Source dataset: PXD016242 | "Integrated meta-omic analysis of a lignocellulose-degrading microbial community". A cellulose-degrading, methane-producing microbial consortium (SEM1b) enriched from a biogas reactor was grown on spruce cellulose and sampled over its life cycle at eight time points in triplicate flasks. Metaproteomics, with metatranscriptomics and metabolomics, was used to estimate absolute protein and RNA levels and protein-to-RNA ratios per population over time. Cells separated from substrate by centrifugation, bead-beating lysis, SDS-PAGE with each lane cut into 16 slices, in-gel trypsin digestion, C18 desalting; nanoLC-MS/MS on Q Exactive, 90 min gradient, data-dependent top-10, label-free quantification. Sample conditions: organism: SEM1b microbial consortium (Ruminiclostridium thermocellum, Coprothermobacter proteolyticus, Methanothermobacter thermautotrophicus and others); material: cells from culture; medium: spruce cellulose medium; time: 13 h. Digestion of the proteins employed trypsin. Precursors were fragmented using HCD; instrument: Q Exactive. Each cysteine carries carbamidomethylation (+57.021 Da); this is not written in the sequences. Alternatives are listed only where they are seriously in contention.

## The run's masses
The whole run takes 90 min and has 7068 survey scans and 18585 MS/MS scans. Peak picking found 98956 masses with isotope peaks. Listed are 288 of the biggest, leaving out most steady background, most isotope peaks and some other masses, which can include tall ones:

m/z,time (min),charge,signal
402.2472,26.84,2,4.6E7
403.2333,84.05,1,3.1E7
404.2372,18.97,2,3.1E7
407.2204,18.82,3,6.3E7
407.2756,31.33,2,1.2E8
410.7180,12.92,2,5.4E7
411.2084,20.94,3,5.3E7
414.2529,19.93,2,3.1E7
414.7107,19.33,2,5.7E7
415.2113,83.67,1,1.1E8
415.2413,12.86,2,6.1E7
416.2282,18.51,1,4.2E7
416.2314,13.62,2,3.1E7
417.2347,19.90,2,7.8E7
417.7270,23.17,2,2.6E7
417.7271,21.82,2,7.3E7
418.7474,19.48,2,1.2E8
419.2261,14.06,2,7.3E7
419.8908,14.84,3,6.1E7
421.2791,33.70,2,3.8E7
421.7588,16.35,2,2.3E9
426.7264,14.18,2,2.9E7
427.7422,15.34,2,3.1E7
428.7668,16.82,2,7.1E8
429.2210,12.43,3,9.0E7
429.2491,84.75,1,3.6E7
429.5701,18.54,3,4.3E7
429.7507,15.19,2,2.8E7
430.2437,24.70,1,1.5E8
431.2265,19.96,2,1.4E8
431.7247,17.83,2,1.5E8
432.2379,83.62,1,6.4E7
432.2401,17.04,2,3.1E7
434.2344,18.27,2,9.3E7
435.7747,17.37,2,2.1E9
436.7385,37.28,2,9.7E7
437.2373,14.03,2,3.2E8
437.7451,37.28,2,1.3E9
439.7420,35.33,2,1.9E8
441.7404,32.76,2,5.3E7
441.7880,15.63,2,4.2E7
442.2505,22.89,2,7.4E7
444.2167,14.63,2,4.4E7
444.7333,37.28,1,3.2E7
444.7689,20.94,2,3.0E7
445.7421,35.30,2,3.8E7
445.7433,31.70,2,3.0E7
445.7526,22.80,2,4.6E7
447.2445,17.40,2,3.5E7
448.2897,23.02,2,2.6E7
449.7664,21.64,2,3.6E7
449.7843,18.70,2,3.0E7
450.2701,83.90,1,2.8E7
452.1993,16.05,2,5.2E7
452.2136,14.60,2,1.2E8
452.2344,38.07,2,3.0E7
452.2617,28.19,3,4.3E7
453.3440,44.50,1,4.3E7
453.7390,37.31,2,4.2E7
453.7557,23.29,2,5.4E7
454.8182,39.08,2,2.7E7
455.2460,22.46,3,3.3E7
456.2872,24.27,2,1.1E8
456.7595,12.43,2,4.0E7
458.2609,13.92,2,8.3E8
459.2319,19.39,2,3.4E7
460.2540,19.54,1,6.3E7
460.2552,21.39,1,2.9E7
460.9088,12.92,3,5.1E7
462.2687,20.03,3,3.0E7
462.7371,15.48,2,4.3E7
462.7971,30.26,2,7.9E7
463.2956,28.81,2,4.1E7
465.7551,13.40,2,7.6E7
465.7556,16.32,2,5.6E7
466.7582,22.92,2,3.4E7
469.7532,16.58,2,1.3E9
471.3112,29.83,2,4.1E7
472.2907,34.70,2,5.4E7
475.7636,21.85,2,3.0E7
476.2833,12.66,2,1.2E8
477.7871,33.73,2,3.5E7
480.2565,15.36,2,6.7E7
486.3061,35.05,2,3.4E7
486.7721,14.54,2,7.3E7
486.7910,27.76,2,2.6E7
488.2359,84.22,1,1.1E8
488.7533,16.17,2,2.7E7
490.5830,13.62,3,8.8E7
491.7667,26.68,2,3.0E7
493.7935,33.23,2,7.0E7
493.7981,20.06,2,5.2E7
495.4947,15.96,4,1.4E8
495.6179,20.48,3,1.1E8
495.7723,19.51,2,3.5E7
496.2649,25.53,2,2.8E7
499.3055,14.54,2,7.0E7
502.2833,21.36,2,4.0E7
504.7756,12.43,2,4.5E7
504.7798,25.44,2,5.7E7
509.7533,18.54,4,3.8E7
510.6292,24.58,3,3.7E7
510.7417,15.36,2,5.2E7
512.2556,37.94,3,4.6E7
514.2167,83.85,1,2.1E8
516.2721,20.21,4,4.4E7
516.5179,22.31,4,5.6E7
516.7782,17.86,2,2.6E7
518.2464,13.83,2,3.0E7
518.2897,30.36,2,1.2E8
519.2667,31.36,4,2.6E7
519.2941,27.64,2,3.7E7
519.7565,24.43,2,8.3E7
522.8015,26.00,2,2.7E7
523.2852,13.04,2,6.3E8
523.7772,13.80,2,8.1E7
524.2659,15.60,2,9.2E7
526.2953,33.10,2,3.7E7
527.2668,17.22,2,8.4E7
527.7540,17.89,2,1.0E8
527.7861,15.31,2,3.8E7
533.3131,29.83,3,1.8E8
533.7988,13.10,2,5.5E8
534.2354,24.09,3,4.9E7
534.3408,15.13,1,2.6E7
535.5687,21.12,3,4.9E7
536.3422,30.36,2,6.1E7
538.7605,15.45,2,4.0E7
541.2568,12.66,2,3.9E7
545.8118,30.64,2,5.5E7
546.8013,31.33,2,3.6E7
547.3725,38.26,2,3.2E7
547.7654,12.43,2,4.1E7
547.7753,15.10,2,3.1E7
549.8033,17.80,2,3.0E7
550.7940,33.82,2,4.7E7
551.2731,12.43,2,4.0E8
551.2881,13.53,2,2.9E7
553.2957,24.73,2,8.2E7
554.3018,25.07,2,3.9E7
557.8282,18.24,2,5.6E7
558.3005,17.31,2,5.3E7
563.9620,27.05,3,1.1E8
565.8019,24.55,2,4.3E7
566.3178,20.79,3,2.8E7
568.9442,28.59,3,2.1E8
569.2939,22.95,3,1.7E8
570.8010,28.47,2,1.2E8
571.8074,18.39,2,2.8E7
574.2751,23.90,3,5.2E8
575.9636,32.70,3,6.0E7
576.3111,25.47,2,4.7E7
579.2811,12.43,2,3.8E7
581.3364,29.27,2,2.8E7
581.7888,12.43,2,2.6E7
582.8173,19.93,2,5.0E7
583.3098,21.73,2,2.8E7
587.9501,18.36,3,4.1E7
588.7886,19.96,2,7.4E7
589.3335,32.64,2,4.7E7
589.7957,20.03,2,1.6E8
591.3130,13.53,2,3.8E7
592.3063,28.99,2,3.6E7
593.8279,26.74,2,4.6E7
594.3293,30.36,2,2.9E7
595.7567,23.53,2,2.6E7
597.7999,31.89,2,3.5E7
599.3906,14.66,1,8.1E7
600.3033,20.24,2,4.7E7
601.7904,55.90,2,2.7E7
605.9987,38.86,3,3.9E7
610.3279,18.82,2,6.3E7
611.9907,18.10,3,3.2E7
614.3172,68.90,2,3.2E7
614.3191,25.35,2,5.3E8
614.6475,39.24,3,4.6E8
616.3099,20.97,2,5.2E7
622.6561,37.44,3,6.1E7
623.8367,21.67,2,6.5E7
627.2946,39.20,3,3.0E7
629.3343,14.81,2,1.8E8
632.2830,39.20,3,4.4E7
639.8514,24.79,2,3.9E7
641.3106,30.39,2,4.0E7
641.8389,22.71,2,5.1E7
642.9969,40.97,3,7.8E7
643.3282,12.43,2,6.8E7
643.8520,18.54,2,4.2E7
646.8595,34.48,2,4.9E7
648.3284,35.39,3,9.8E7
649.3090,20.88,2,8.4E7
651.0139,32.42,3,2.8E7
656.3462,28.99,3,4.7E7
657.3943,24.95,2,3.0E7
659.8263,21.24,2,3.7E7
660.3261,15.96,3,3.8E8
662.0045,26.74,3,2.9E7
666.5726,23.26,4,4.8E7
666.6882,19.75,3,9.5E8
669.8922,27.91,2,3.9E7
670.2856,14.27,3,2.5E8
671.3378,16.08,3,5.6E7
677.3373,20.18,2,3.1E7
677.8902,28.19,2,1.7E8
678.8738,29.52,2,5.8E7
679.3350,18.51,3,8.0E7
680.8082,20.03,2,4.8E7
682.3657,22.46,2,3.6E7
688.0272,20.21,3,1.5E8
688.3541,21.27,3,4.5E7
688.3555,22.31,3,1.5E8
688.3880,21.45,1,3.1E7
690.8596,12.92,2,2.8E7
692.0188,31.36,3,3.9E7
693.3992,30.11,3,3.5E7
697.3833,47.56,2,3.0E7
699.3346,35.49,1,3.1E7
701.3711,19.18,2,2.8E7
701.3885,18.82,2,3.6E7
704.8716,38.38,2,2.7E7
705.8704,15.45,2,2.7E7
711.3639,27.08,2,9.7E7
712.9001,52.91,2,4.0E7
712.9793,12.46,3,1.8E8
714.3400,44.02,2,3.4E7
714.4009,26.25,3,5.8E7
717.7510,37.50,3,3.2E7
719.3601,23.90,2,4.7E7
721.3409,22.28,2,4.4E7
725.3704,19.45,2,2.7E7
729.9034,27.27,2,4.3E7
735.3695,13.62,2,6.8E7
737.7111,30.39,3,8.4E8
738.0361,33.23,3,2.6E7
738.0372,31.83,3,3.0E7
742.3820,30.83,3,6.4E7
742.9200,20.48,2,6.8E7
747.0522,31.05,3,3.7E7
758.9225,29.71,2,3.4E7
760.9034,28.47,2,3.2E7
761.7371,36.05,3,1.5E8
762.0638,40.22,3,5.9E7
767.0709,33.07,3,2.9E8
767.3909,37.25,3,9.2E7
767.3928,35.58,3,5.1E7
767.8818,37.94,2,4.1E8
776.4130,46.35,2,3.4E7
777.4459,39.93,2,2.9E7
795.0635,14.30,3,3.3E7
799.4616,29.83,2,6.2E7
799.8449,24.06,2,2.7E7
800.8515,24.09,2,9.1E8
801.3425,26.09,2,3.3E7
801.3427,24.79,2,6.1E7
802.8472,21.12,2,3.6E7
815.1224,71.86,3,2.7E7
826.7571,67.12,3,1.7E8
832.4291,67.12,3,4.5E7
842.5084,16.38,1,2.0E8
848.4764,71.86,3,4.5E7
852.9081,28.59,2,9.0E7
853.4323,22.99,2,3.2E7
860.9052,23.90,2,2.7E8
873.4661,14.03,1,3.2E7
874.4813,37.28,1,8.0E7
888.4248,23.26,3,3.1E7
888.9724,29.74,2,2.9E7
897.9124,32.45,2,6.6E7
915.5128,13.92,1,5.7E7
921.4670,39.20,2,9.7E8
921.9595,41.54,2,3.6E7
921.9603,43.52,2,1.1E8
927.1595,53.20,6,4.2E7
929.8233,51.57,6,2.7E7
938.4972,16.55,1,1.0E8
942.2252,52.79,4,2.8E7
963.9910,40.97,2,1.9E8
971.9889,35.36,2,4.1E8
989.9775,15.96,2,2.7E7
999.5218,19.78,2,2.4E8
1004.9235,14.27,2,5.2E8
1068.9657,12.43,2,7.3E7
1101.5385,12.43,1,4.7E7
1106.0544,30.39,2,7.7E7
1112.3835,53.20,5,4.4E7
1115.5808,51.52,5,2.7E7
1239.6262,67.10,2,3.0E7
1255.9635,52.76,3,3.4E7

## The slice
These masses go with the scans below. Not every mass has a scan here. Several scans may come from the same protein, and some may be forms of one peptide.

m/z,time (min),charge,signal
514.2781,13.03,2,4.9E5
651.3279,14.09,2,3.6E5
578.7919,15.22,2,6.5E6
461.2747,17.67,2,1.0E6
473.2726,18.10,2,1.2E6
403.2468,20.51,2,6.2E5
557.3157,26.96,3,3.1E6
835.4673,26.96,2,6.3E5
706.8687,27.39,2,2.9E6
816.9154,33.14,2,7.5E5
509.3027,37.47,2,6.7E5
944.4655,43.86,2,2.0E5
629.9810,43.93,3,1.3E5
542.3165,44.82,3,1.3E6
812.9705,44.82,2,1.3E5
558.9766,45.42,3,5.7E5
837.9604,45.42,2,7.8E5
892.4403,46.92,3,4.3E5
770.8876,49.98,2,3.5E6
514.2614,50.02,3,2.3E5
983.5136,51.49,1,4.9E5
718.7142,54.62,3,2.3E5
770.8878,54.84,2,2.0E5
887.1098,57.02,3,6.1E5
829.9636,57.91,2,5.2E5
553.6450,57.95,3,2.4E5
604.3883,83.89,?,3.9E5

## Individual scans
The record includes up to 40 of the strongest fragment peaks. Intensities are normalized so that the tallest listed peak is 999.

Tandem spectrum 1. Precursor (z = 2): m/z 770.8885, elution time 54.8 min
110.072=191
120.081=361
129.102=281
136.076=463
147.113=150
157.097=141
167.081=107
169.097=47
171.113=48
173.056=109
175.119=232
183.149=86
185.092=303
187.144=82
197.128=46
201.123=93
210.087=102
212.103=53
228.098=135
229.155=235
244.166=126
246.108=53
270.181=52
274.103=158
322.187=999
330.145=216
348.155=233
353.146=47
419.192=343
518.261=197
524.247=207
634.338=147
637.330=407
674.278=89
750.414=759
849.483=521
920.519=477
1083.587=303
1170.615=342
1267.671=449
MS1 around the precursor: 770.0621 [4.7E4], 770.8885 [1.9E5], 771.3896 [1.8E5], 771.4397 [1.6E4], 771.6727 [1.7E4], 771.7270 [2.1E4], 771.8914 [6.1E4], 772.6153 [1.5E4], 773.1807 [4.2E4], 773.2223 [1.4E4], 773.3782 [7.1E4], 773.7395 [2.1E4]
Fragment assignments: 120.08 (immonium F) | 136.08 (immonium Y) | 157.10 (int. PS-CO) | 167.08 (int. PS-H2O) | 171.11 (int. AV) | 173.06 (b2+) | 175.12 (y1+) | 185.09 (int. PS) | 201.12 (int. LS) | 246.11 (a3+) | 274.10 (b3+) | 322.19 (y2+) | 330.15 (int. PSY-H2O) | 348.16 (int. PSY) | 353.15 (b4-H2O+) | 419.19 (int. PSYA) | 518.26 (int. PSYAV) | 524.25 (y4+) | 634.34 (y11++) | 637.33 (y5+) | 674.28 (b7-H2O+) | 750.41 (y6+) | 849.48 (y7+) | 920.52 (y8+) | 1083.59 (y9+) | 1170.62 (y10+) | 1267.67 (y11+)
Match: DGTPSYAVILSDFR
P(correct): 99%

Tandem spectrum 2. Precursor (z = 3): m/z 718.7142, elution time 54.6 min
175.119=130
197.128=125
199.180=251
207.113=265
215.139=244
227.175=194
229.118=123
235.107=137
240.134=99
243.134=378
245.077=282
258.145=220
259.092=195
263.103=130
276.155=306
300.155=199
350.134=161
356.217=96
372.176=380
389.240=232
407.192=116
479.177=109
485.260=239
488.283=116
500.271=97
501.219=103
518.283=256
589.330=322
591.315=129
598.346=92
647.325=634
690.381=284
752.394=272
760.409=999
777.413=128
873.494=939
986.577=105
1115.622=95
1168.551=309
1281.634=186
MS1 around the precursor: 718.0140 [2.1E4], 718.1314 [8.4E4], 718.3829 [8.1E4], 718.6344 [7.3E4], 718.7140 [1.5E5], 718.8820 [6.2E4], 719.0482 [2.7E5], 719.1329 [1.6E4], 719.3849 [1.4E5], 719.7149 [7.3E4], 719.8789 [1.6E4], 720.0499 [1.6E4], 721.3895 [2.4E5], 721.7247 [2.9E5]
Fragment assignments: 199.18 (int. II-CO) | 207.11 (int. SF-CO) | 215.14 (int. EI-CO) | 227.18 (int. II) | 229.12 (int. DL) | 235.11 (int. SF) | 243.13 (int. EI) | 245.08 (int. DE) | 258.15 (y2-H2O+) | 259.09 (int. EE) | 263.10 (int. FD) | 276.16 (y2+) | 300.16 (int. DLA) | 350.13 (int. SFD) | 356.22 (int. EII) | 372.18 (int. IEE) | 389.24 (y3+) | 407.19 (b3+) | 479.18 (int. SFDE) | 485.26 (int. IIEE) | 500.27 (y4-H2O+) | 501.22 (int. EEIE) | 518.28 (y4+) | 591.32 (b5+) | 647.33 (y5+) | 690.38 (b6+) | 760.41 (y6+) | 777.41 (b7+) | 873.49 (y7+) | 986.58 (y8+) | 1115.62 (y9+) | 1168.55 (b10+) | 1281.63 (b11+)
Match: YKDLAVSFDEIIIEEIEK
P(correct): 99%

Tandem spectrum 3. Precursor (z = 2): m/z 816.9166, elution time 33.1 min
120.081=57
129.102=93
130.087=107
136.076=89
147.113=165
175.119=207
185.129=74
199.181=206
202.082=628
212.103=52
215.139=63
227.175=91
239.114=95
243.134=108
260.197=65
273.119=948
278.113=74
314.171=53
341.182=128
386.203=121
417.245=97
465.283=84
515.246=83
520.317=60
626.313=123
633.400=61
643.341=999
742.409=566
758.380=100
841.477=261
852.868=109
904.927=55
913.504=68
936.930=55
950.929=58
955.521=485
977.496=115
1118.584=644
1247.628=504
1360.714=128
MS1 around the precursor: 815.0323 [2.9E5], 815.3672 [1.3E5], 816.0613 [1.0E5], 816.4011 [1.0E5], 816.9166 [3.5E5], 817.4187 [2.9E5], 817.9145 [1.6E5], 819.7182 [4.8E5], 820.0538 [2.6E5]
Fragment assignments: 136.08 (immonium Y) | 175.12 (y1+) | 185.13 (int. AL) | 202.08 (b2+) | 215.14 (int. LE-CO) | 243.13 (int. LE) | 273.12 (b3+) | 278.11 (int. YN) | 314.17 (int. ALE) | 386.20 (b4+) | 417.25 (y3+) | 515.25 (b5+) | 626.31 (y5-NH3+) | 643.34 (y5+) | 742.41 (y6+) | 841.48 (y7+) | 955.52 (y8+) | 1118.58 (y9+) | 1247.63 (y10+) | 1360.71 (y11+)
Match: SNALEYNVVPELER
P(correct): 99%

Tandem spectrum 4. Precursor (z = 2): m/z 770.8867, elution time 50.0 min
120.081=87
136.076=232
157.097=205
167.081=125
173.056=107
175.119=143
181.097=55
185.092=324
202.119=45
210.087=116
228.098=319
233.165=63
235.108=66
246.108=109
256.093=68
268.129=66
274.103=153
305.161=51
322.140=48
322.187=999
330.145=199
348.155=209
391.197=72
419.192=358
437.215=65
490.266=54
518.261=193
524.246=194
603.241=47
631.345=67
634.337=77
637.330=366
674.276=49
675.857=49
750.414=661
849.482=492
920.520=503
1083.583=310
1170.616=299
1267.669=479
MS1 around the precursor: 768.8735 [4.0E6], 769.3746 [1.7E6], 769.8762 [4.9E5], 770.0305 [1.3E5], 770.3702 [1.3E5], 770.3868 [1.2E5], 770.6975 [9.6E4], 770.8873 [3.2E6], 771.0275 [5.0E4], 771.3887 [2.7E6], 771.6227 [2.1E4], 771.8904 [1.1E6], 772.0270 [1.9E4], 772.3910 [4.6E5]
Same precursor as scan 1, but 5 min earlier. Recurring here: that scan's y5+, y6+, y7+, y8+, y9+, y10+, y11+ and y11++.
Fragment assignments: 120.08 (immonium F) | 136.08 (immonium Y) | 157.10 (int. PS-CO) | 167.08 (int. PS-H2O) | 173.06 (b2+) | 175.12 (y1+) | 185.09 (int. PS) | 235.11 (int. YA) | 246.11 (a3+) | 256.09 (b3-H2O+) | 274.10 (b3+) | 305.16 (y2-NH3+) | 322.14 (int. SYA) | 322.19 (y2+) | 330.15 (int. PSY-H2O) | 348.16 (int. PSY) | 419.19 (int. PSYA) | 437.22 (y3+) | 518.26 (int. PSYAV) | 524.25 (y4+) | 603.24 (b6-H2O+) | 631.35 (int. PSYAVI) | 634.34 (y11++) | 637.33 (y5+) | 674.28 (b7-H2O+) | 675.86 (y12-H2O++) | 750.41 (y6+) | 849.48 (y7+) | 920.52 (y8+) | 1083.58 (y9+) | 1170.62 (y10+) | 1267.67 (y11+)
Match: DGTPSYAVILSDFR
P(correct): 99%

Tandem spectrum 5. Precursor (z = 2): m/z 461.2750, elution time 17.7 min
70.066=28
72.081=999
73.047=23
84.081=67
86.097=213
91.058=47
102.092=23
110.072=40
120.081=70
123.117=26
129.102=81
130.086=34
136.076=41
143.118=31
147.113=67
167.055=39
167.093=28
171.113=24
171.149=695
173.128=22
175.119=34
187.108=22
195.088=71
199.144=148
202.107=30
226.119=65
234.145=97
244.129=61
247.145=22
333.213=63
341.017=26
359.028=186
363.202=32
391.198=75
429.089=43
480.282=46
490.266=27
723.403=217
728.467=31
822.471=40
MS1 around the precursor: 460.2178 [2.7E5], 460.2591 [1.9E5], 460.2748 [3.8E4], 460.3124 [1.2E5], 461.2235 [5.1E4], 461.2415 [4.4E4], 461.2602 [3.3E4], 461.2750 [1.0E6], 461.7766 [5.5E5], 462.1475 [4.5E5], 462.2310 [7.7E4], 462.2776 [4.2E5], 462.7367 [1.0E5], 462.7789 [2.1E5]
Fragment assignments: 72.08 (immonium V) | 84.08 (immonium K-NH3) | 120.08 (immonium F) | 129.10 (y1-H2O+) | 130.09 (y1-NH3+) | 147.11 (y1+) | 171.15 (a2+) | 187.11 (int. SV) | 199.14 (b2+) | 226.12 (int. VGS-H2O) | 234.15 (y2+) | 244.13 (int. VGS) | 247.15 (int. VF) | 333.21 (y3+) | 391.20 (int. GSVF) | 480.28 (y4+) | 723.40 (y7+) | 822.47 (y8+)
Match: VVGSVFVSK
P(correct): 99%

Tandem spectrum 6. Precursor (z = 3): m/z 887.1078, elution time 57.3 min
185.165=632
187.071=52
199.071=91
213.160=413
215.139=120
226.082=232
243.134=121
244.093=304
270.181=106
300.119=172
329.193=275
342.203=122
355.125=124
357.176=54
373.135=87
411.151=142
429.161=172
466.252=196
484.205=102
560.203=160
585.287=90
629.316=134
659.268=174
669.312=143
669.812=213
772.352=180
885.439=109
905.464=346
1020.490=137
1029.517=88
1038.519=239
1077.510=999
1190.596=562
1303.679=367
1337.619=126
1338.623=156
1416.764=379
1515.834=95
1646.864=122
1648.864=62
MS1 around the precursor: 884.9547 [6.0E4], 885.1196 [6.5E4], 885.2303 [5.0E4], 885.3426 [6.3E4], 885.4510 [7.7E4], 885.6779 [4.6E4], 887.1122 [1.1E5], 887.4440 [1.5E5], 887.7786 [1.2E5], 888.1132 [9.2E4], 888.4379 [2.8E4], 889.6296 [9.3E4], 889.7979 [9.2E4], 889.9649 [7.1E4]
Fragment assignments: 185.17 (a2+) | 213.16 (b2+) | 215.14 (int. LE-CO) | 226.08 (int. EN-H2O) | 243.13 (int. LE) | 244.09 (int. EN) | 300.12 (int. PDS) | 329.19 (y3+) | 342.20 (b3+) | 355.13 (int. ENE-H2O) | 357.18 (int. LEN) | 373.14 (int. ENE) | 429.16 (int. EPDS) | 466.25 (y4+) | 560.20 (int. PDSEM) | 585.29 (b5+) | 629.32 (y5+) | 659.27 (int. PDSEMV) | 905.46 (y7+) | 1020.49 (y8+) | 1077.51 (y9+) | 1190.60 (y10+) | 1303.68 (y11+) | 1338.62 (b12-H2O+) | 1416.76 (y12+) | 1515.83 (y13+) | 1646.86 (y14+)
Match: VLENEPDSEMVLLLGDYLYHGPR
P(correct): 99%

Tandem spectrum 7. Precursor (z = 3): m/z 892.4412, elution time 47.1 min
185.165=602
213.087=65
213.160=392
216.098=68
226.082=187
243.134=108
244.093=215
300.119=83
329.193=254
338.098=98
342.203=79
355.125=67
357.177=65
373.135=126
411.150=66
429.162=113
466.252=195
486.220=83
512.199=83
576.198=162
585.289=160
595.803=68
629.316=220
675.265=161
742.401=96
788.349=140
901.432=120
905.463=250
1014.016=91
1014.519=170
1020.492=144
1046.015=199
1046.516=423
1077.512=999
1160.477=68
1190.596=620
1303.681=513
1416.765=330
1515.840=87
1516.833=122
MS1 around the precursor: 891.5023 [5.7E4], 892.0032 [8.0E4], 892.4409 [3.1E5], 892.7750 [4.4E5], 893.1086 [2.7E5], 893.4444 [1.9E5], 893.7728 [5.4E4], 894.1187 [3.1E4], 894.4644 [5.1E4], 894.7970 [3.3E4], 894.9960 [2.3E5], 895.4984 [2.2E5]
Compared with scan 6, this peptide measures about 16.00 Da heavier. Shared peaks include that scan's y5+, y7+, y8+, y9+, y10+, y11+, y12+ and y13+.
Fragment assignments: 185.17 (a2+) | 213.09 (int. PD) | 213.16 (b2+) | 216.10 (int. EN-CO) | 226.08 (int. EN-H2O) | 243.13 (int. LE) | 244.09 (int. EN) | 300.12 (int. PDS) | 329.19 (y3+) | 342.20 (b3+) | 355.13 (int. ENE-H2O) | 357.18 (int. LEN) | 373.14 (int. ENE) | 429.16 (int. EPDS) | 466.25 (y4+) | 486.22 (int. LENE) | 576.20 (int. PDSEM[Oxidation]) | 585.29 (b5+) | 595.80 (y10++) | 629.32 (y5+) | 675.27 (int. PDSEM[Oxidation]V) | 742.40 (y6+) | 905.46 (y7+) | 1014.02 (y18-CH4SO++) | 1014.52 (y18-CH4SO++ isotope) | 1020.49 (y8+) | 1046.02 (y18++) | 1046.52 (y18++ isotope) | 1077.51 (y9+) | 1160.48 (b10+) | 1190.60 (y10+) | 1303.68 (y11+) | 1416.77 (y12+) | 1515.84 (y13+) | 1516.83 (y13+ isotope)
Match: VLENEPDSEM[Oxidation]VLLLGDYLYHGPR
P(correct): 99%

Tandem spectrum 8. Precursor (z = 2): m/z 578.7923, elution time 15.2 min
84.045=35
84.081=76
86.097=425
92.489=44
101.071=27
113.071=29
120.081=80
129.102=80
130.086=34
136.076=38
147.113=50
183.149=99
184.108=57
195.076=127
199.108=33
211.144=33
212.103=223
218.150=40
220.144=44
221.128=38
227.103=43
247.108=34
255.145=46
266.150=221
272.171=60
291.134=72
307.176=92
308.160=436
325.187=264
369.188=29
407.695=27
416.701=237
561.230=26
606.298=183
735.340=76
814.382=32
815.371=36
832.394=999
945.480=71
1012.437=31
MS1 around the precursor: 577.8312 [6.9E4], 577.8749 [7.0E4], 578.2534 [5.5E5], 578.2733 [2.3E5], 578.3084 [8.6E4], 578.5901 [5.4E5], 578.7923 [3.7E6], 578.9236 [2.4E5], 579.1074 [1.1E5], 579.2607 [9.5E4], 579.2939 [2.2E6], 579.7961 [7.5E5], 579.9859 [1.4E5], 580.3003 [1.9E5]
Fragment assignments: 84.05 (immonium E-H2O) | 86.10 (immonium L/I) | 136.08 (immonium Y) | 183.15 (int. PL-CO) | 184.11 (a2+) | 195.08 (b2-NH3+) | 199.11 (int. PE-CO) | 211.14 (int. PL) | 212.10 (b2+) | 227.10 (int. PE) | 255.15 (y2-NH3+) | 272.17 (y2+) | 307.18 (b3-H2O+) | 308.16 (b3-NH3+) | 325.19 (b3+) | 369.19 (y3-NH3+) | 407.70 (y7-H2O++) | 416.70 (y7++) | 561.23 (int. PEGYN) | 606.30 (y5+) | 735.34 (y6+) | 814.38 (y7-H2O+) | 815.37 (y7-NH3+) | 832.39 (y7+) | 945.48 (y8+)
Match: NPLPEGYNPR
P(correct): 99%

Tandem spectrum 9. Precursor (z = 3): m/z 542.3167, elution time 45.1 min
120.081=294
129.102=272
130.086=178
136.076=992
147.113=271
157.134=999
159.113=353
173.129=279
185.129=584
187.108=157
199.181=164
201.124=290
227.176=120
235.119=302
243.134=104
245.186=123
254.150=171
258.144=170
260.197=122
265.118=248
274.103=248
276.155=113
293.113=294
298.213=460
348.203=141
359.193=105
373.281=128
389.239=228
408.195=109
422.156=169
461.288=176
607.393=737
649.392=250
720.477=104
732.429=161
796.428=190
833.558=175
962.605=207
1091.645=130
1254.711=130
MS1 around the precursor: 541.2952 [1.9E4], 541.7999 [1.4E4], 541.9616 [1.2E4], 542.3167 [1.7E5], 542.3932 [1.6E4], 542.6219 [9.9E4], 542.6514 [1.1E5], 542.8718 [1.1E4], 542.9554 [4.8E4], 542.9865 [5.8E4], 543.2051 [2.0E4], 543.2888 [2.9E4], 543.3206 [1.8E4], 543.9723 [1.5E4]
Fragment assignments: 129.10 (y1-H2O+) | 130.09 (y1-NH3+) | 136.08 (immonium Y) | 147.11 (y1+) | 157.13 (a2+) | 159.11 (int. SV-CO) | 173.13 (int. LS-CO) | 185.13 (b2+) | 187.11 (int. SV) | 199.18 (int. LL-CO) | 201.12 (int. LS) | 227.18 (int. LL) | 235.12 (int. PH) | 243.13 (int. EL) | 254.15 (b3-H2O+) | 260.20 (y2+) | 265.12 (int. YE-CO) | 293.11 (int. YE) | 348.20 (int. LPH) | 373.28 (y3+) | 422.16 (int. YEE) | 461.29 (int. LLPH) | 607.39 (y5+) | 720.48 (y6+) | 833.56 (y7+) | 962.61 (y8+) | 1091.65 (y9+) | 1254.71 (y10+)
Match: ALSVYEELLPHLLK
P(correct): 99%

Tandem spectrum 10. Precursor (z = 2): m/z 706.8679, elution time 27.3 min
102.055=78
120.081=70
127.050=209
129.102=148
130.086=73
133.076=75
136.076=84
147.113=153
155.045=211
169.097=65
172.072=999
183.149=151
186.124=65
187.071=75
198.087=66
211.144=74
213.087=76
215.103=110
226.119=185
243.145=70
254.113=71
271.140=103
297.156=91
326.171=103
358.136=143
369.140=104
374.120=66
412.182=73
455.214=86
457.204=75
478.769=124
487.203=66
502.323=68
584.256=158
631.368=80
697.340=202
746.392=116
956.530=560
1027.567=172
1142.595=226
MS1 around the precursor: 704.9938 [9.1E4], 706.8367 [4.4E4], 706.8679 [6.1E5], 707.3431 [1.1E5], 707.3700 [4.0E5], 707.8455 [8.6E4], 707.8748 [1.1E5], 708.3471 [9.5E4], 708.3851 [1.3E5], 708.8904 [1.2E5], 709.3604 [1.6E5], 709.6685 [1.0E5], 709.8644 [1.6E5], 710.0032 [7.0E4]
Fragment assignments: 102.06 (immonium E) | 129.10 (y1-H2O+) | 130.09 (y1-NH3+) | 147.11 (y1+) | 155.05 (b2-NH3+) | 169.10 (int. AP) | 172.07 (b2+) | 183.15 (int. PI-CO) | 187.07 (int. DA) | 211.14 (int. PI) | 215.10 (int. VD) | 243.15 (a3+) | 254.11 (b3-NH3+) | 271.14 (b3+) | 326.17 (int. PID) | 369.14 (b4-NH3+) | 374.12 (int. DEE) | 455.21 (int. PIDE) | 457.20 (b5+) | 478.77 (y8++) | 487.20 (int. IDEE) | 502.32 (y4+) | 584.26 (int. PIDEE) | 631.37 (y5+) | 697.34 (int. PIDEEL) | 746.39 (y6+) | 956.53 (y8+) | 1027.57 (y9+) | 1142.60 (y10+)
Match: GNVDAPIDEELIK
P(correct): 99%

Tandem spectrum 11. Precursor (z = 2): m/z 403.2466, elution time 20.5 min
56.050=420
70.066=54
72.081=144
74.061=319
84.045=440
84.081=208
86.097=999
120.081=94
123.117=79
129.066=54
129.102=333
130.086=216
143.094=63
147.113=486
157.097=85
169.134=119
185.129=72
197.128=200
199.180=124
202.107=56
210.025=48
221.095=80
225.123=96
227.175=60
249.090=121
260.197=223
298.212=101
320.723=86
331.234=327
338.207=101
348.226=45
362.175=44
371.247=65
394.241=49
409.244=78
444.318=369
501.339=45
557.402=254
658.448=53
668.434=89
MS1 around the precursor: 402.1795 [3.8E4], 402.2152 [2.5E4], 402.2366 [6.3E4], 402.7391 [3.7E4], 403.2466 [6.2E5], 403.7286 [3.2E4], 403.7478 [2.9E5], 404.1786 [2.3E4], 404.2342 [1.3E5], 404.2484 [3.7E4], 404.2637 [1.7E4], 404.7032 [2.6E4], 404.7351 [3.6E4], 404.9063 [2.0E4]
Fragment assignments: 74.06 (immonium T) | 84.08 (immonium K-NH3) | 86.10 (immonium L/I) | 129.10 (y1-H2O+) | 130.09 (y1-NH3+) | 147.11 (y1+) | 185.13 (int. LA) | 199.18 (int. LL-CO) | 221.10 (a2+) | 227.18 (int. LL) | 249.09 (b2+) | 260.20 (y2+) | 298.21 (int. LLA) | 320.72 (y6-H2O++) | 331.23 (y3+) | 362.18 (b3+) | 371.25 (precursor-CH4SO++) | 394.24 (precursor-H2O++) | 444.32 (y4+) | 557.40 (y5+) | 658.45 (y6+)
Match: M[Oxidation]TLLALK
P(correct): 95%

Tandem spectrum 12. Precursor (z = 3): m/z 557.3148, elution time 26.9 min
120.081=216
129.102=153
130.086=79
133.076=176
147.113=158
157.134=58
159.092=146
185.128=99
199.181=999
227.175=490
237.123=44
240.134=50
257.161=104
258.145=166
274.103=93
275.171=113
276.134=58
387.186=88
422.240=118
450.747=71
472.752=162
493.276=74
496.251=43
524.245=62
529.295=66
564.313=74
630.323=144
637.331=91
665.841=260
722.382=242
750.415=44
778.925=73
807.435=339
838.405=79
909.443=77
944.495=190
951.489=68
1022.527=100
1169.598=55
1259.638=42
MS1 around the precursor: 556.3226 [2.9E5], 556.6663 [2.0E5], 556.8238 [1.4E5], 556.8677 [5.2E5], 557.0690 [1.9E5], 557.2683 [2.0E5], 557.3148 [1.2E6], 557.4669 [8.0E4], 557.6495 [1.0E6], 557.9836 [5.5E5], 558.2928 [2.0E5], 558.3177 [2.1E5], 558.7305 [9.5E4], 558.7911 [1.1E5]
Fragment assignments: 120.08 (immonium F) | 129.10 (y1-H2O+) | 130.09 (y1-NH3+) | 147.11 (y1+) | 157.13 (int. IA-CO) | 185.13 (int. IA) | 199.18 (a2+) | 227.18 (b2+) | 257.16 (y2-H2O+) | 258.15 (y2-NH3+) | 274.10 (int. ASD) | 275.17 (y2+) | 276.13 (int. FQ) | 387.19 (int. IASD) | 422.24 (y3+) | 472.75 (y9++) | 493.28 (y4+) | 529.30 (y10++) | 564.31 (y5+) | 630.32 (y12++) | 665.84 (y13++) | 722.38 (y14++) | 750.42 (y7+) | 778.93 (y15++) | 807.44 (y8+) | 944.50 (y9+) | 1259.64 (y12+)
Match: ILIASDLHGSVAAFQK
P(correct): 99%

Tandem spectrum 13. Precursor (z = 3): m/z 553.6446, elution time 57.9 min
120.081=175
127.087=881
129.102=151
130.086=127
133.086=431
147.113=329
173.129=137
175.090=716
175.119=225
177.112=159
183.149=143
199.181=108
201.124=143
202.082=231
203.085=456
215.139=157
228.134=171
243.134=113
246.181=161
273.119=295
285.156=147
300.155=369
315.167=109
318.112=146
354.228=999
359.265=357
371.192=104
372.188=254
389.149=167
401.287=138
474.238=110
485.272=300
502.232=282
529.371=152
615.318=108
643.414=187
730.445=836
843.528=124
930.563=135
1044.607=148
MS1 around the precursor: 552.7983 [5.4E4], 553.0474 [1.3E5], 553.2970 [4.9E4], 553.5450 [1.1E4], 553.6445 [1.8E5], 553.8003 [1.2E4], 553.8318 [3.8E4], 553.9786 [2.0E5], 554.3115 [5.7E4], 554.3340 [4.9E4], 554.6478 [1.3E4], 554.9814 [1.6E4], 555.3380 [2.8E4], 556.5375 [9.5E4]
Fragment assignments: 129.10 (y1-H2O+) | 130.09 (y1-NH3+) | 147.11 (y1+) | 173.13 (int. SL-CO) | 175.09 (a2+) | 201.12 (int. SL) | 202.08 (int. NS) | 203.09 (b2+) | 228.13 (int. IN) | 246.18 (y2+) | 273.12 (int. SNA) | 285.16 (int. NAV) | 300.16 (int. ADL) | 315.17 (int. INS) | 318.11 (int. MAD) | 359.27 (y3+) | 372.19 (int. SNAV) | 389.15 (b4+) | 474.24 (a5+) | 502.23 (b5+) | 529.37 (y5+) | 615.32 (b6+) | 643.41 (y6+) | 730.45 (y7+) | 843.53 (y8+) | 930.56 (y9+) | 1044.61 (y10+)
Match: AMADLINSLSNAVLVK
P(correct): 99%

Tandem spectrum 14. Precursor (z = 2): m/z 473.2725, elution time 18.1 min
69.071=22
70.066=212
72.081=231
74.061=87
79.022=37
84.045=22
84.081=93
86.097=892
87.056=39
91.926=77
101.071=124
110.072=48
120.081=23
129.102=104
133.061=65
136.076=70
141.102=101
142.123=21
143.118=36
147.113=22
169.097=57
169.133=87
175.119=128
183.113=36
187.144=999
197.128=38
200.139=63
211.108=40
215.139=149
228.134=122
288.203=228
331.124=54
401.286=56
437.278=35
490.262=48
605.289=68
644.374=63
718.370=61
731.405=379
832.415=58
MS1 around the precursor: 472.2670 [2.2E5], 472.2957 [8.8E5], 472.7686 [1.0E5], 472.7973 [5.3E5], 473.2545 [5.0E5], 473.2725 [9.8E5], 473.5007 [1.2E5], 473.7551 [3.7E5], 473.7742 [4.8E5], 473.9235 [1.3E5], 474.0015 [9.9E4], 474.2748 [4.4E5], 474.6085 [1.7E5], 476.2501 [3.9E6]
Fragment assignments: 74.06 (a1+) | 84.05 (immonium E-H2O) | 86.10 (immonium L/I) | 87.06 (immonium N) | 175.12 (y1+) | 187.14 (a2+) | 197.13 (b2-H2O+) | 215.14 (b2+) | 288.20 (y2+) | 331.12 (int. SNE) | 401.29 (y3+) | 644.37 (y5+) | 731.41 (y6+)
Match: TLSNEILR
P(correct): 80%

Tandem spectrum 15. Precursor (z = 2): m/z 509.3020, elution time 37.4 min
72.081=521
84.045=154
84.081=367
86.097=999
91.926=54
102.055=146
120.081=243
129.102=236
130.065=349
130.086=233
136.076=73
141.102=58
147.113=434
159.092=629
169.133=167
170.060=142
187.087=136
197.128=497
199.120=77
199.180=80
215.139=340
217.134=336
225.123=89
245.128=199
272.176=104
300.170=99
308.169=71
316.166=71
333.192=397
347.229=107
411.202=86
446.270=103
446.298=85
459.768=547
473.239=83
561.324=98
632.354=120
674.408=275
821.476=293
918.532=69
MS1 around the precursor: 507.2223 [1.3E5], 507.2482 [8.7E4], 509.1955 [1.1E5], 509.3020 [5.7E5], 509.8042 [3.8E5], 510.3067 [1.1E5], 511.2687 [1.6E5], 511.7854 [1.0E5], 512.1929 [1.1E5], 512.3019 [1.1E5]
Fragment assignments: 72.08 (immonium V) | 84.08 (immonium K-NH3) | 86.10 (immonium L/I) | 120.08 (immonium F) | 129.10 (y1-H2O+) | 130.09 (y1-NH3+) | 147.11 (y1+) | 169.13 (a2+) | 197.13 (b2+) | 215.14 (y4-NH3++) | 217.13 (int. PF-CO) | 245.13 (int. PF) | 347.23 (y3+) | 446.30 (y4+) | 459.77 (y8++) | 473.24 (int. PFLD) | 561.32 (y5+) | 674.41 (y6+) | 821.48 (y7+) | 918.53 (y8+)
Match: VPFLDVSLK
P(correct): 99%

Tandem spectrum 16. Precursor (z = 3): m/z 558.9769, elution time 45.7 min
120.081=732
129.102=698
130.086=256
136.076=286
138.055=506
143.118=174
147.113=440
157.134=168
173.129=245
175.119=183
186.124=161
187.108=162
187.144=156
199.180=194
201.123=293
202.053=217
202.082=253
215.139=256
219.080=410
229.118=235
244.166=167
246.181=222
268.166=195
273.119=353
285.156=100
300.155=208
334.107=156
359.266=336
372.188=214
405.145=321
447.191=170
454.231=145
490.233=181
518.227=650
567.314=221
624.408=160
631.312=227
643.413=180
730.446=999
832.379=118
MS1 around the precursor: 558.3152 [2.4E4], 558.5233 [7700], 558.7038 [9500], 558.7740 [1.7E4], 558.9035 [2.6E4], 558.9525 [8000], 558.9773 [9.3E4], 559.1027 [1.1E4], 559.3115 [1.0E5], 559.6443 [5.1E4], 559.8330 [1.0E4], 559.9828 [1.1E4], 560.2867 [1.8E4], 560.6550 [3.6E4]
Against scan 13, this peptide measures about 16.00 Da heavier. Recurring here: that scan's y1+, y2+, y3+, y6+ and y7+. Moved by the same mass: scan 13's b2+ to 219.08, b4+ to 405.15, b5+ to 518.23, b6+ to 631.31.
Fragment assignments: 129.10 (y1-H2O+) | 130.09 (y1-NH3+) | 147.11 (y1+) | 219.08 (b2+) | 246.18 (y2+) | 273.12 (int. SNA) | 285.16 (int. NAV) | 300.16 (int. ADL) | 334.11 (int. M[Oxidation]AD) | 359.27 (y3+) | 372.19 (int. SNAV) | 405.15 (b4+) | 447.19 (int. M[Oxidation]ADL) | 454.23 (b5-CH4SO+) | 490.23 (a5+) | 518.23 (b5+) | 567.31 (b6-CH4SO+) | 631.31 (b6+) | 643.41 (y6+) | 730.45 (y7+) | 832.38 (b8+)
Match: AM[Oxidation]ADLINSLSNAVLVK
P(correct): 99%

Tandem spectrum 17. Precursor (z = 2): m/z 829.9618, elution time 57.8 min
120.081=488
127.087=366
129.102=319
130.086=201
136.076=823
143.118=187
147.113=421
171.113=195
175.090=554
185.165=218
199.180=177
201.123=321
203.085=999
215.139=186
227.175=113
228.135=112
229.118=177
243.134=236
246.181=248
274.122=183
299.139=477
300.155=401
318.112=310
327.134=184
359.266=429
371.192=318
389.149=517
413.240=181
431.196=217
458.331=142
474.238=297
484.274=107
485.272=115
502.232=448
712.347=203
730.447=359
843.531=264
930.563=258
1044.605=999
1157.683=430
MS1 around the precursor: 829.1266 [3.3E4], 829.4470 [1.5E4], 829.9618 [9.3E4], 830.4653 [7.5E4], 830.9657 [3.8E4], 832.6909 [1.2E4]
The same neutral mass as scan 13, at another charge and at about the same time. Recurring here: scan 13's b5+, y1+, y2+, y3+, y7+, y8+, y9+ and y10+.
Fragment assignments: 129.10 (y1-H2O+) | 130.09 (y1-NH3+) | 143.12 (int. AV-CO) | 147.11 (y1+) | 171.11 (int. AV) | 175.09 (a2+) | 199.18 (int. LI-CO) | 201.12 (int. SL) | 203.09 (b2+) | 227.18 (int. LI) | 228.14 (int. IN) | 229.12 (int. DL) | 246.18 (y2+) | 274.12 (b3+) | 300.16 (int. ADL) | 318.11 (int. MAD) | 359.27 (y3+) | 389.15 (b4+) | 413.24 (int. ADLI) | 431.20 (int. MADL) | 458.33 (y4+) | 474.24 (a5+) | 502.23 (b5+) | 730.45 (y7+) | 843.53 (y8+) | 930.56 (y9+) | 1044.61 (y10+) | 1157.68 (y11+)
Match: AMADLINSLSNAVLVK
P(correct): 99%

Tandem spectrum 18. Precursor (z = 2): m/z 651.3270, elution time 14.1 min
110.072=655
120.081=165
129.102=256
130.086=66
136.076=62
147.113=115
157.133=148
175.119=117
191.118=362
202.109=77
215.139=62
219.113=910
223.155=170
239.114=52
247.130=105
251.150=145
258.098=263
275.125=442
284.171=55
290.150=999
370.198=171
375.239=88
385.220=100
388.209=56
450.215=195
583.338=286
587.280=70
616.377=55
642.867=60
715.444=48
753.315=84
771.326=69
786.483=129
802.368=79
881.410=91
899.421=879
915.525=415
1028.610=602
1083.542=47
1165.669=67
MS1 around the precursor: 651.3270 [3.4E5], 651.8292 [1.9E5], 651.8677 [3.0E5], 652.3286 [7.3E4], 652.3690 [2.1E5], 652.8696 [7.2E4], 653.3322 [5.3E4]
Fragment assignments: 110.07 (immonium H) | 120.08 (immonium F) | 129.10 (y1-H2O+) | 130.09 (y1-NH3+) | 147.11 (y1+) | 191.12 (a2+) | 219.11 (b2+) | 239.11 (int. TH) | 284.17 (y2+) | 290.15 (b3+) | 385.22 (y3+) | 450.22 (y8++) | 587.28 (y5+) | 802.37 (y7+) | 881.41 (y8-H2O+) | 899.42 (y8+) | 1083.54 (y10+)
Match: AFAIPSQSDTHK
P(correct): 99%

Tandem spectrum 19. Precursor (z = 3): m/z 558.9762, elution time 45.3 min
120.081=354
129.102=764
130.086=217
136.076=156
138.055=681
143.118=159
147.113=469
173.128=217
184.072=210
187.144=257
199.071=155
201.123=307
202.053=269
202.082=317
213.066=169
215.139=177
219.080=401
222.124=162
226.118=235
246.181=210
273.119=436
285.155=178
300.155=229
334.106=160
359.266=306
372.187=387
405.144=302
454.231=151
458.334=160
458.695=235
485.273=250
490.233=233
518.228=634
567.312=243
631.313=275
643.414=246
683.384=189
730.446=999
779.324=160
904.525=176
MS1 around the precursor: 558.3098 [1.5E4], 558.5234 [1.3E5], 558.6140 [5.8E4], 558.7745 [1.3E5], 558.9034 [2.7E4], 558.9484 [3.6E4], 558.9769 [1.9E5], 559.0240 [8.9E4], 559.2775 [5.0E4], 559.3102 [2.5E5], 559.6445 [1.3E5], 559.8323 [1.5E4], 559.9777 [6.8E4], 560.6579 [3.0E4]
The same precursor as scan 16 and at about the same time. The peaks in common include that scan's b4+, b5+, b6+, y1+, y2+, y3+, y6+ and y7+.
Fragment assignments: 129.10 (y1-H2O+) | 130.09 (y1-NH3+) | 147.11 (y1+) | 219.08 (b2+) | 226.12 (b3-CH4SO+) | 246.18 (y2+) | 273.12 (int. SNA) | 285.16 (int. NAV) | 300.16 (int. ADL) | 334.11 (int. M[Oxidation]AD) | 359.27 (y3+) | 372.19 (int. SNAV) | 405.14 (b4+) | 454.23 (b5-CH4SO+) | 458.33 (y4+) | 490.23 (a5+) | 518.23 (b5+) | 567.31 (b6-CH4SO+) | 631.31 (b6+) | 643.41 (y6+) | 730.45 (y7+)
Match: AM[Oxidation]ADLINSLSNAVLVK
P(correct): 99%

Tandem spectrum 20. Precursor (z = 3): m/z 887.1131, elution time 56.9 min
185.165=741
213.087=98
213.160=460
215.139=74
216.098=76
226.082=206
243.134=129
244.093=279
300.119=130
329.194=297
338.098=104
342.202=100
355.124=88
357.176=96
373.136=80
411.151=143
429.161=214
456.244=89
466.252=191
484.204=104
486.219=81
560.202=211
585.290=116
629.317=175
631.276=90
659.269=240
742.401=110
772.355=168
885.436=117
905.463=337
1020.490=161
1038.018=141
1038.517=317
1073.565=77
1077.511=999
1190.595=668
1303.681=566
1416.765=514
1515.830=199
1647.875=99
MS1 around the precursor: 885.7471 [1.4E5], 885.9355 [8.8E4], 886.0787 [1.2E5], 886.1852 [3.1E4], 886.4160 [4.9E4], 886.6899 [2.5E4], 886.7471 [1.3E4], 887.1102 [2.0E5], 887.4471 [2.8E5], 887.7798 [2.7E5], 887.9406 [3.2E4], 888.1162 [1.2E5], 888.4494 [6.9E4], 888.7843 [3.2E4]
Same precursor as scan 6 and at about the same time. Shared peaks include scan 6's y5+, y7+, y8+, y9+, y10+, y11+, y12+ and y13+.
Fragment assignments: 185.17 (a2+) | 213.09 (int. PD) | 213.16 (b2+) | 215.14 (int. LE-CO) | 216.10 (int. EN-CO) | 226.08 (int. EN-H2O) | 243.13 (int. LE) | 244.09 (int. EN) | 300.12 (int. PDS) | 329.19 (y3+) | 342.20 (b3+) | 355.12 (int. ENE-H2O) | 357.18 (int. LEN) | 373.14 (int. ENE) | 429.16 (int. EPDS) | 456.24 (b4+) | 466.25 (y4+) | 486.22 (int. LENE) | 560.20 (int. PDSEM) | 585.29 (b5+) | 629.32 (y5+) | 659.27 (int. PDSEMV) | 742.40 (y6+) | 905.46 (y7+) | 1020.49 (y8+) | 1038.02 (y18++) | 1038.52 (y18++ isotope) | 1077.51 (y9+) | 1190.60 (y10+) | 1303.68 (y11+) | 1416.77 (y12+) | 1515.83 (y13+)
Match: VLENEPDSEMVLLLGDYLYHGPR
P(correct): 99%

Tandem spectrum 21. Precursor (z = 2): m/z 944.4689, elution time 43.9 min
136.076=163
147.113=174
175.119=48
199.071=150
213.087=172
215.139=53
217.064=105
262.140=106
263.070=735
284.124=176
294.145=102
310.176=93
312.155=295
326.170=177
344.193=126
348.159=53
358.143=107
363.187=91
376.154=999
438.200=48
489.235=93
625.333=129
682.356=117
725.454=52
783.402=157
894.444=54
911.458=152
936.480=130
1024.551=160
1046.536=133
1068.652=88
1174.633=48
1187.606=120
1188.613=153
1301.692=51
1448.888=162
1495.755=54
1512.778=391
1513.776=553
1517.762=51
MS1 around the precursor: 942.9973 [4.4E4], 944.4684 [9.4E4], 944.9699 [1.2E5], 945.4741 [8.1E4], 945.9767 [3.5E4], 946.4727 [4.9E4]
Fragment assignments: 136.08 (immonium Y) | 147.11 (y1+) | 199.07 (b2-CH4SO+) | 213.09 (int. PD) | 263.07 (b2+) | 310.18 (y2+) | 312.16 (b3-CH4SO+) | 326.17 (int. DIP) | 348.16 (a3+) | 358.14 (b3-H2O+) | 376.15 (b3+) | 489.24 (int. PDLY) | 625.33 (y5+) | 682.36 (y6+) | 783.40 (y7+) | 894.44 (y8-NH3+) | 911.46 (y8+) | 1024.55 (y9+) | 1187.61 (y10+) | 1188.61 (y10+ isotope) | 1495.76 (y13-NH3+) | 1512.78 (y13+) | 1513.78 (y13+ isotope)
Match: M[Oxidation]DIPDLYLQTGPAFYK
P(correct): 99%

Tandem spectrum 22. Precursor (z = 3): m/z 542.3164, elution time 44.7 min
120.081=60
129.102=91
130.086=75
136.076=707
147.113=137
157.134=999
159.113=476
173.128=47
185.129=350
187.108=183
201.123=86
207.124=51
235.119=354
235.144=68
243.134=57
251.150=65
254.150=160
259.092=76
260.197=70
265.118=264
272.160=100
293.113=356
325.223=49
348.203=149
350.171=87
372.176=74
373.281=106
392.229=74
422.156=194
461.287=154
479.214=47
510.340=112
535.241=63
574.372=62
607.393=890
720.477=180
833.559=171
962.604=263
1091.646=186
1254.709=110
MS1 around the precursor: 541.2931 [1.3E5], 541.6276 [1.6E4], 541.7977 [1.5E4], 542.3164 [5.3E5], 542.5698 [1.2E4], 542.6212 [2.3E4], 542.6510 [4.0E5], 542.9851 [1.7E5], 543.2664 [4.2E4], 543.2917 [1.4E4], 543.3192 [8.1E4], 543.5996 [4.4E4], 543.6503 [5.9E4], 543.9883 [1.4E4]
Same precursor as scan 9 and at about the same time. The peaks in common include scan 9's y2+, y3+, y5+, y6+, y7+, y8+, y9+ and y10+.
Fragment assignments: 129.10 (y1-H2O+) | 130.09 (y1-NH3+) | 136.08 (immonium Y) | 147.11 (y1+) | 157.13 (a2+) | 159.11 (int. SV-CO) | 173.13 (int. LS-CO) | 185.13 (b2+) | 187.11 (int. SV) | 201.12 (int. LS) | 207.12 (int. PH-CO) | 235.12 (int. PH) | 243.13 (int. EL) | 251.15 (int. HL) | 254.15 (b3-H2O+) | 259.09 (int. EE) | 260.20 (y2+) | 265.12 (int. YE-CO) | 272.16 (b3+) | 293.11 (int. YE) | 348.20 (int. LPH) | 350.17 (int. SVY) | 372.18 (int. EEL) | 373.28 (y3+) | 422.16 (int. YEE) | 461.29 (int. LLPH) | 479.21 (int. SVYE) | 510.34 (y4+) | 535.24 (int. YEEL) | 607.39 (y5+) | 720.48 (y6+) | 833.56 (y7+) | 962.60 (y8+) | 1091.65 (y9+) | 1254.71 (y10+)
Match: ALSVYEELLPHLLK
P(correct): 99%

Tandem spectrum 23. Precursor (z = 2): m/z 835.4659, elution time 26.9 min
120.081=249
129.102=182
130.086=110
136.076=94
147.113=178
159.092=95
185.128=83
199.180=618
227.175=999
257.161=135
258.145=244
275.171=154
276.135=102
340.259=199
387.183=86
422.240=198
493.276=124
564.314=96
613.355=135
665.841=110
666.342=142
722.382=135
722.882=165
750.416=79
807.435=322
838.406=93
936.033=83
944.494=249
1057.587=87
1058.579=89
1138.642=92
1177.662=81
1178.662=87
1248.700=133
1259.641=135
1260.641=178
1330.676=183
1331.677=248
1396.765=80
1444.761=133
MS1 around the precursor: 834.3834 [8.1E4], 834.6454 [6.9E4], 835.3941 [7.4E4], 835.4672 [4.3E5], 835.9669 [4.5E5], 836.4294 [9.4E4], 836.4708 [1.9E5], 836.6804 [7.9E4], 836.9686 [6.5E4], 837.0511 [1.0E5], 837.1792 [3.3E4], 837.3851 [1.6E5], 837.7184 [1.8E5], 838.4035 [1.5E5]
The same neutral mass as scan 12, at another charge and at about the same time. Shared peaks include that scan's y4+, y5+, y7+, y8+, y9+, y12+, y13++ and y14++.
Fragment assignments: 120.08 (immonium F) | 129.10 (y1-H2O+) | 130.09 (y1-NH3+) | 147.11 (y1+) | 185.13 (int. IA) | 199.18 (a2+) | 227.18 (b2+) | 257.16 (y2-H2O+) | 258.15 (y2-NH3+) | 275.17 (y2+) | 276.14 (int. FQ) | 340.26 (b3+) | 422.24 (y3+) | 493.28 (y4+) | 564.31 (y5+) | 613.36 (b6+) | 665.84 (y13++) | 666.34 (y13++ isotope) | 722.38 (y14++) | 722.88 (y14++ isotope) | 750.42 (y7+) | 807.44 (y8+) | 944.49 (y9+) | 1057.59 (y10+) | 1177.66 (b12+) | 1178.66 (b12+ isotope) | 1248.70 (b13+) | 1259.64 (y12+) | 1260.64 (y12+ isotope) | 1330.68 (y13+) | 1331.68 (y13+ isotope)
Match: ILIASDLHGSVAAFQK
P(correct): 99%

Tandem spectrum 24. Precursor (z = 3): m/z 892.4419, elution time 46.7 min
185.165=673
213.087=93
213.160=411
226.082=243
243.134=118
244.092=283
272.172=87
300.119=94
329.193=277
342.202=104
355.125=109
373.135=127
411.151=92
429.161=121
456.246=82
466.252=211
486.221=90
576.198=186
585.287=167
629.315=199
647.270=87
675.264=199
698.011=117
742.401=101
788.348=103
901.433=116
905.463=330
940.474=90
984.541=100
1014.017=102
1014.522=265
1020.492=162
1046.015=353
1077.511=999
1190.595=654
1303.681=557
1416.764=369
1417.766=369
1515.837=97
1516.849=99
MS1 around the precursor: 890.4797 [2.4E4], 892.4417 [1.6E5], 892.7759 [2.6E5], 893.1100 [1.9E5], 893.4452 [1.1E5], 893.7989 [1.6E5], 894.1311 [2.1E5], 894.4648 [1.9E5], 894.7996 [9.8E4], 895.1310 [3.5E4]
Same precursor as scan 7 and at about the same time. The peaks in common include that scan's y7+, y8+, y9+, y10+, y11+, y12+, y13+ and y18++.
Fragment assignments: 185.17 (a2+) | 213.09 (int. PD) | 213.16 (b2+) | 226.08 (int. EN-H2O) | 243.13 (int. LE) | 244.09 (int. EN) | 272.17 (y2+) | 300.12 (int. PDS) | 329.19 (y3+) | 342.20 (b3+) | 355.13 (int. ENE-H2O) | 373.14 (int. ENE) | 429.16 (int. EPDS) | 456.25 (b4+) | 466.25 (y4+) | 486.22 (int. LENE) | 576.20 (int. PDSEM[Oxidation]) | 585.29 (b5+) | 629.32 (y5+) | 675.26 (int. PDSEM[Oxidation]V) | 742.40 (y6+) | 905.46 (y7+) | 1014.02 (y18-CH4SO++) | 1020.49 (y8+) | 1046.02 (y18++) | 1077.51 (y9+) | 1190.60 (y10+) | 1303.68 (y11+) | 1416.76 (y12+) | 1417.77 (y12+ isotope) | 1515.84 (y13+) | 1516.85 (y13+ isotope)
Match: VLENEPDSEM[Oxidation]VLLLGDYLYHGPR
P(correct): 99%

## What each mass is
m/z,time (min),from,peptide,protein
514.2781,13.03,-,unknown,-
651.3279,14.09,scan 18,AFAIPSQSDTHK,Copper amine oxidase-like domain-containing protein (A3DI47)
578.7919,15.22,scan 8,NPLPEGYNPR,Phosphoesterase (B5Y851)
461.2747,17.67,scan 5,VVGSVFVSK,Copper amine oxidase-like domain-containing protein (A3DI47)
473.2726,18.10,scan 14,TLSNEILR (uncertain),"rpsM, if the peptide is right"
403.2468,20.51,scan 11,M[Oxidation]TLLALK,atpD
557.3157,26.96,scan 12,ILIASDLHGSVAAFQK,Phosphoesterase (B5Y851)
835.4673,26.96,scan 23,ILIASDLHGSVAAFQK,Phosphoesterase (B5Y851)
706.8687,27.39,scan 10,GNVDAPIDEELIK,Phosphoesterase (B5Y851)
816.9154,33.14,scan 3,SNALEYNVVPELER,atpD
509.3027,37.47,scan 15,VPFLDVSLK,atpD
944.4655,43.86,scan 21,M[Oxidation]DIPDLYLQTGPAFYK,atpD
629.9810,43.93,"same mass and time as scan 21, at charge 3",M[Oxidation]DIPDLYLQTGPAFYK,atpD
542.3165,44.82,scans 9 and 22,ALSVYEELLPHLLK,atpD
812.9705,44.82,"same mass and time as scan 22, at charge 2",ALSVYEELLPHLLK,atpD
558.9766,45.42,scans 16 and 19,AM[Oxidation]ADLINSLSNAVLVK,Phosphoesterase (B5Y851)
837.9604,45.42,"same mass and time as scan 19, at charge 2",AM[Oxidation]ADLINSLSNAVLVK,Phosphoesterase (B5Y851)
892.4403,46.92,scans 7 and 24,VLENEPDSEM[Oxidation]VLLLGDYLYHGPR,Phosphoesterase (B5Y851)
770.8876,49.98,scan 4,DGTPSYAVILSDFR,Phosphoesterase (B5Y851)
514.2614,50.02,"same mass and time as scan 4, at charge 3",DGTPSYAVILSDFR,Phosphoesterase (B5Y851)
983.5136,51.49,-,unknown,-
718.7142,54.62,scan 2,YKDLAVSFDEIIIEEIEK,Copper amine oxidase-like domain-containing protein (A3DI47)
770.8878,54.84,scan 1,DGTPSYAVILSDFR,Phosphoesterase (B5Y851)
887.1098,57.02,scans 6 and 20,VLENEPDSEMVLLLGDYLYHGPR,Phosphoesterase (B5Y851)
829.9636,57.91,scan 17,AMADLINSLSNAVLVK,Phosphoesterase (B5Y851)
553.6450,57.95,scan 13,AMADLINSLSNAVLVK,Phosphoesterase (B5Y851)
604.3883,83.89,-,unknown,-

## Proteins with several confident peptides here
- Scans 1, 4, 6, 7, 8, 10, 12, 13, 16, 17, 19, 20, 23 and 24: 6 peptides of Phosphoesterase (COPRO5265_0594, B5Y851, Coprothermobacter proteolyticus). These scans cover residues 3-80 and 153-166 of its 183 residues.
- Scans 2, 5 and 18: 3 peptides of Copper amine oxidase-like domain-containing protein (Cthe_2424, A3DI47, Acetivibrio thermocellus). These scans cover residues 178-195 and 230-250 of its 276 residues.
- Scans 3, 9, 11, 15, 21 and 22: 5 peptides of V-type ATP synthase subunit D (atpD, B5Y8B7, Coprothermobacter proteolyticus). These scans cover residues 10-16, 102-110, 112-141 and 163-176 of its 210 residues.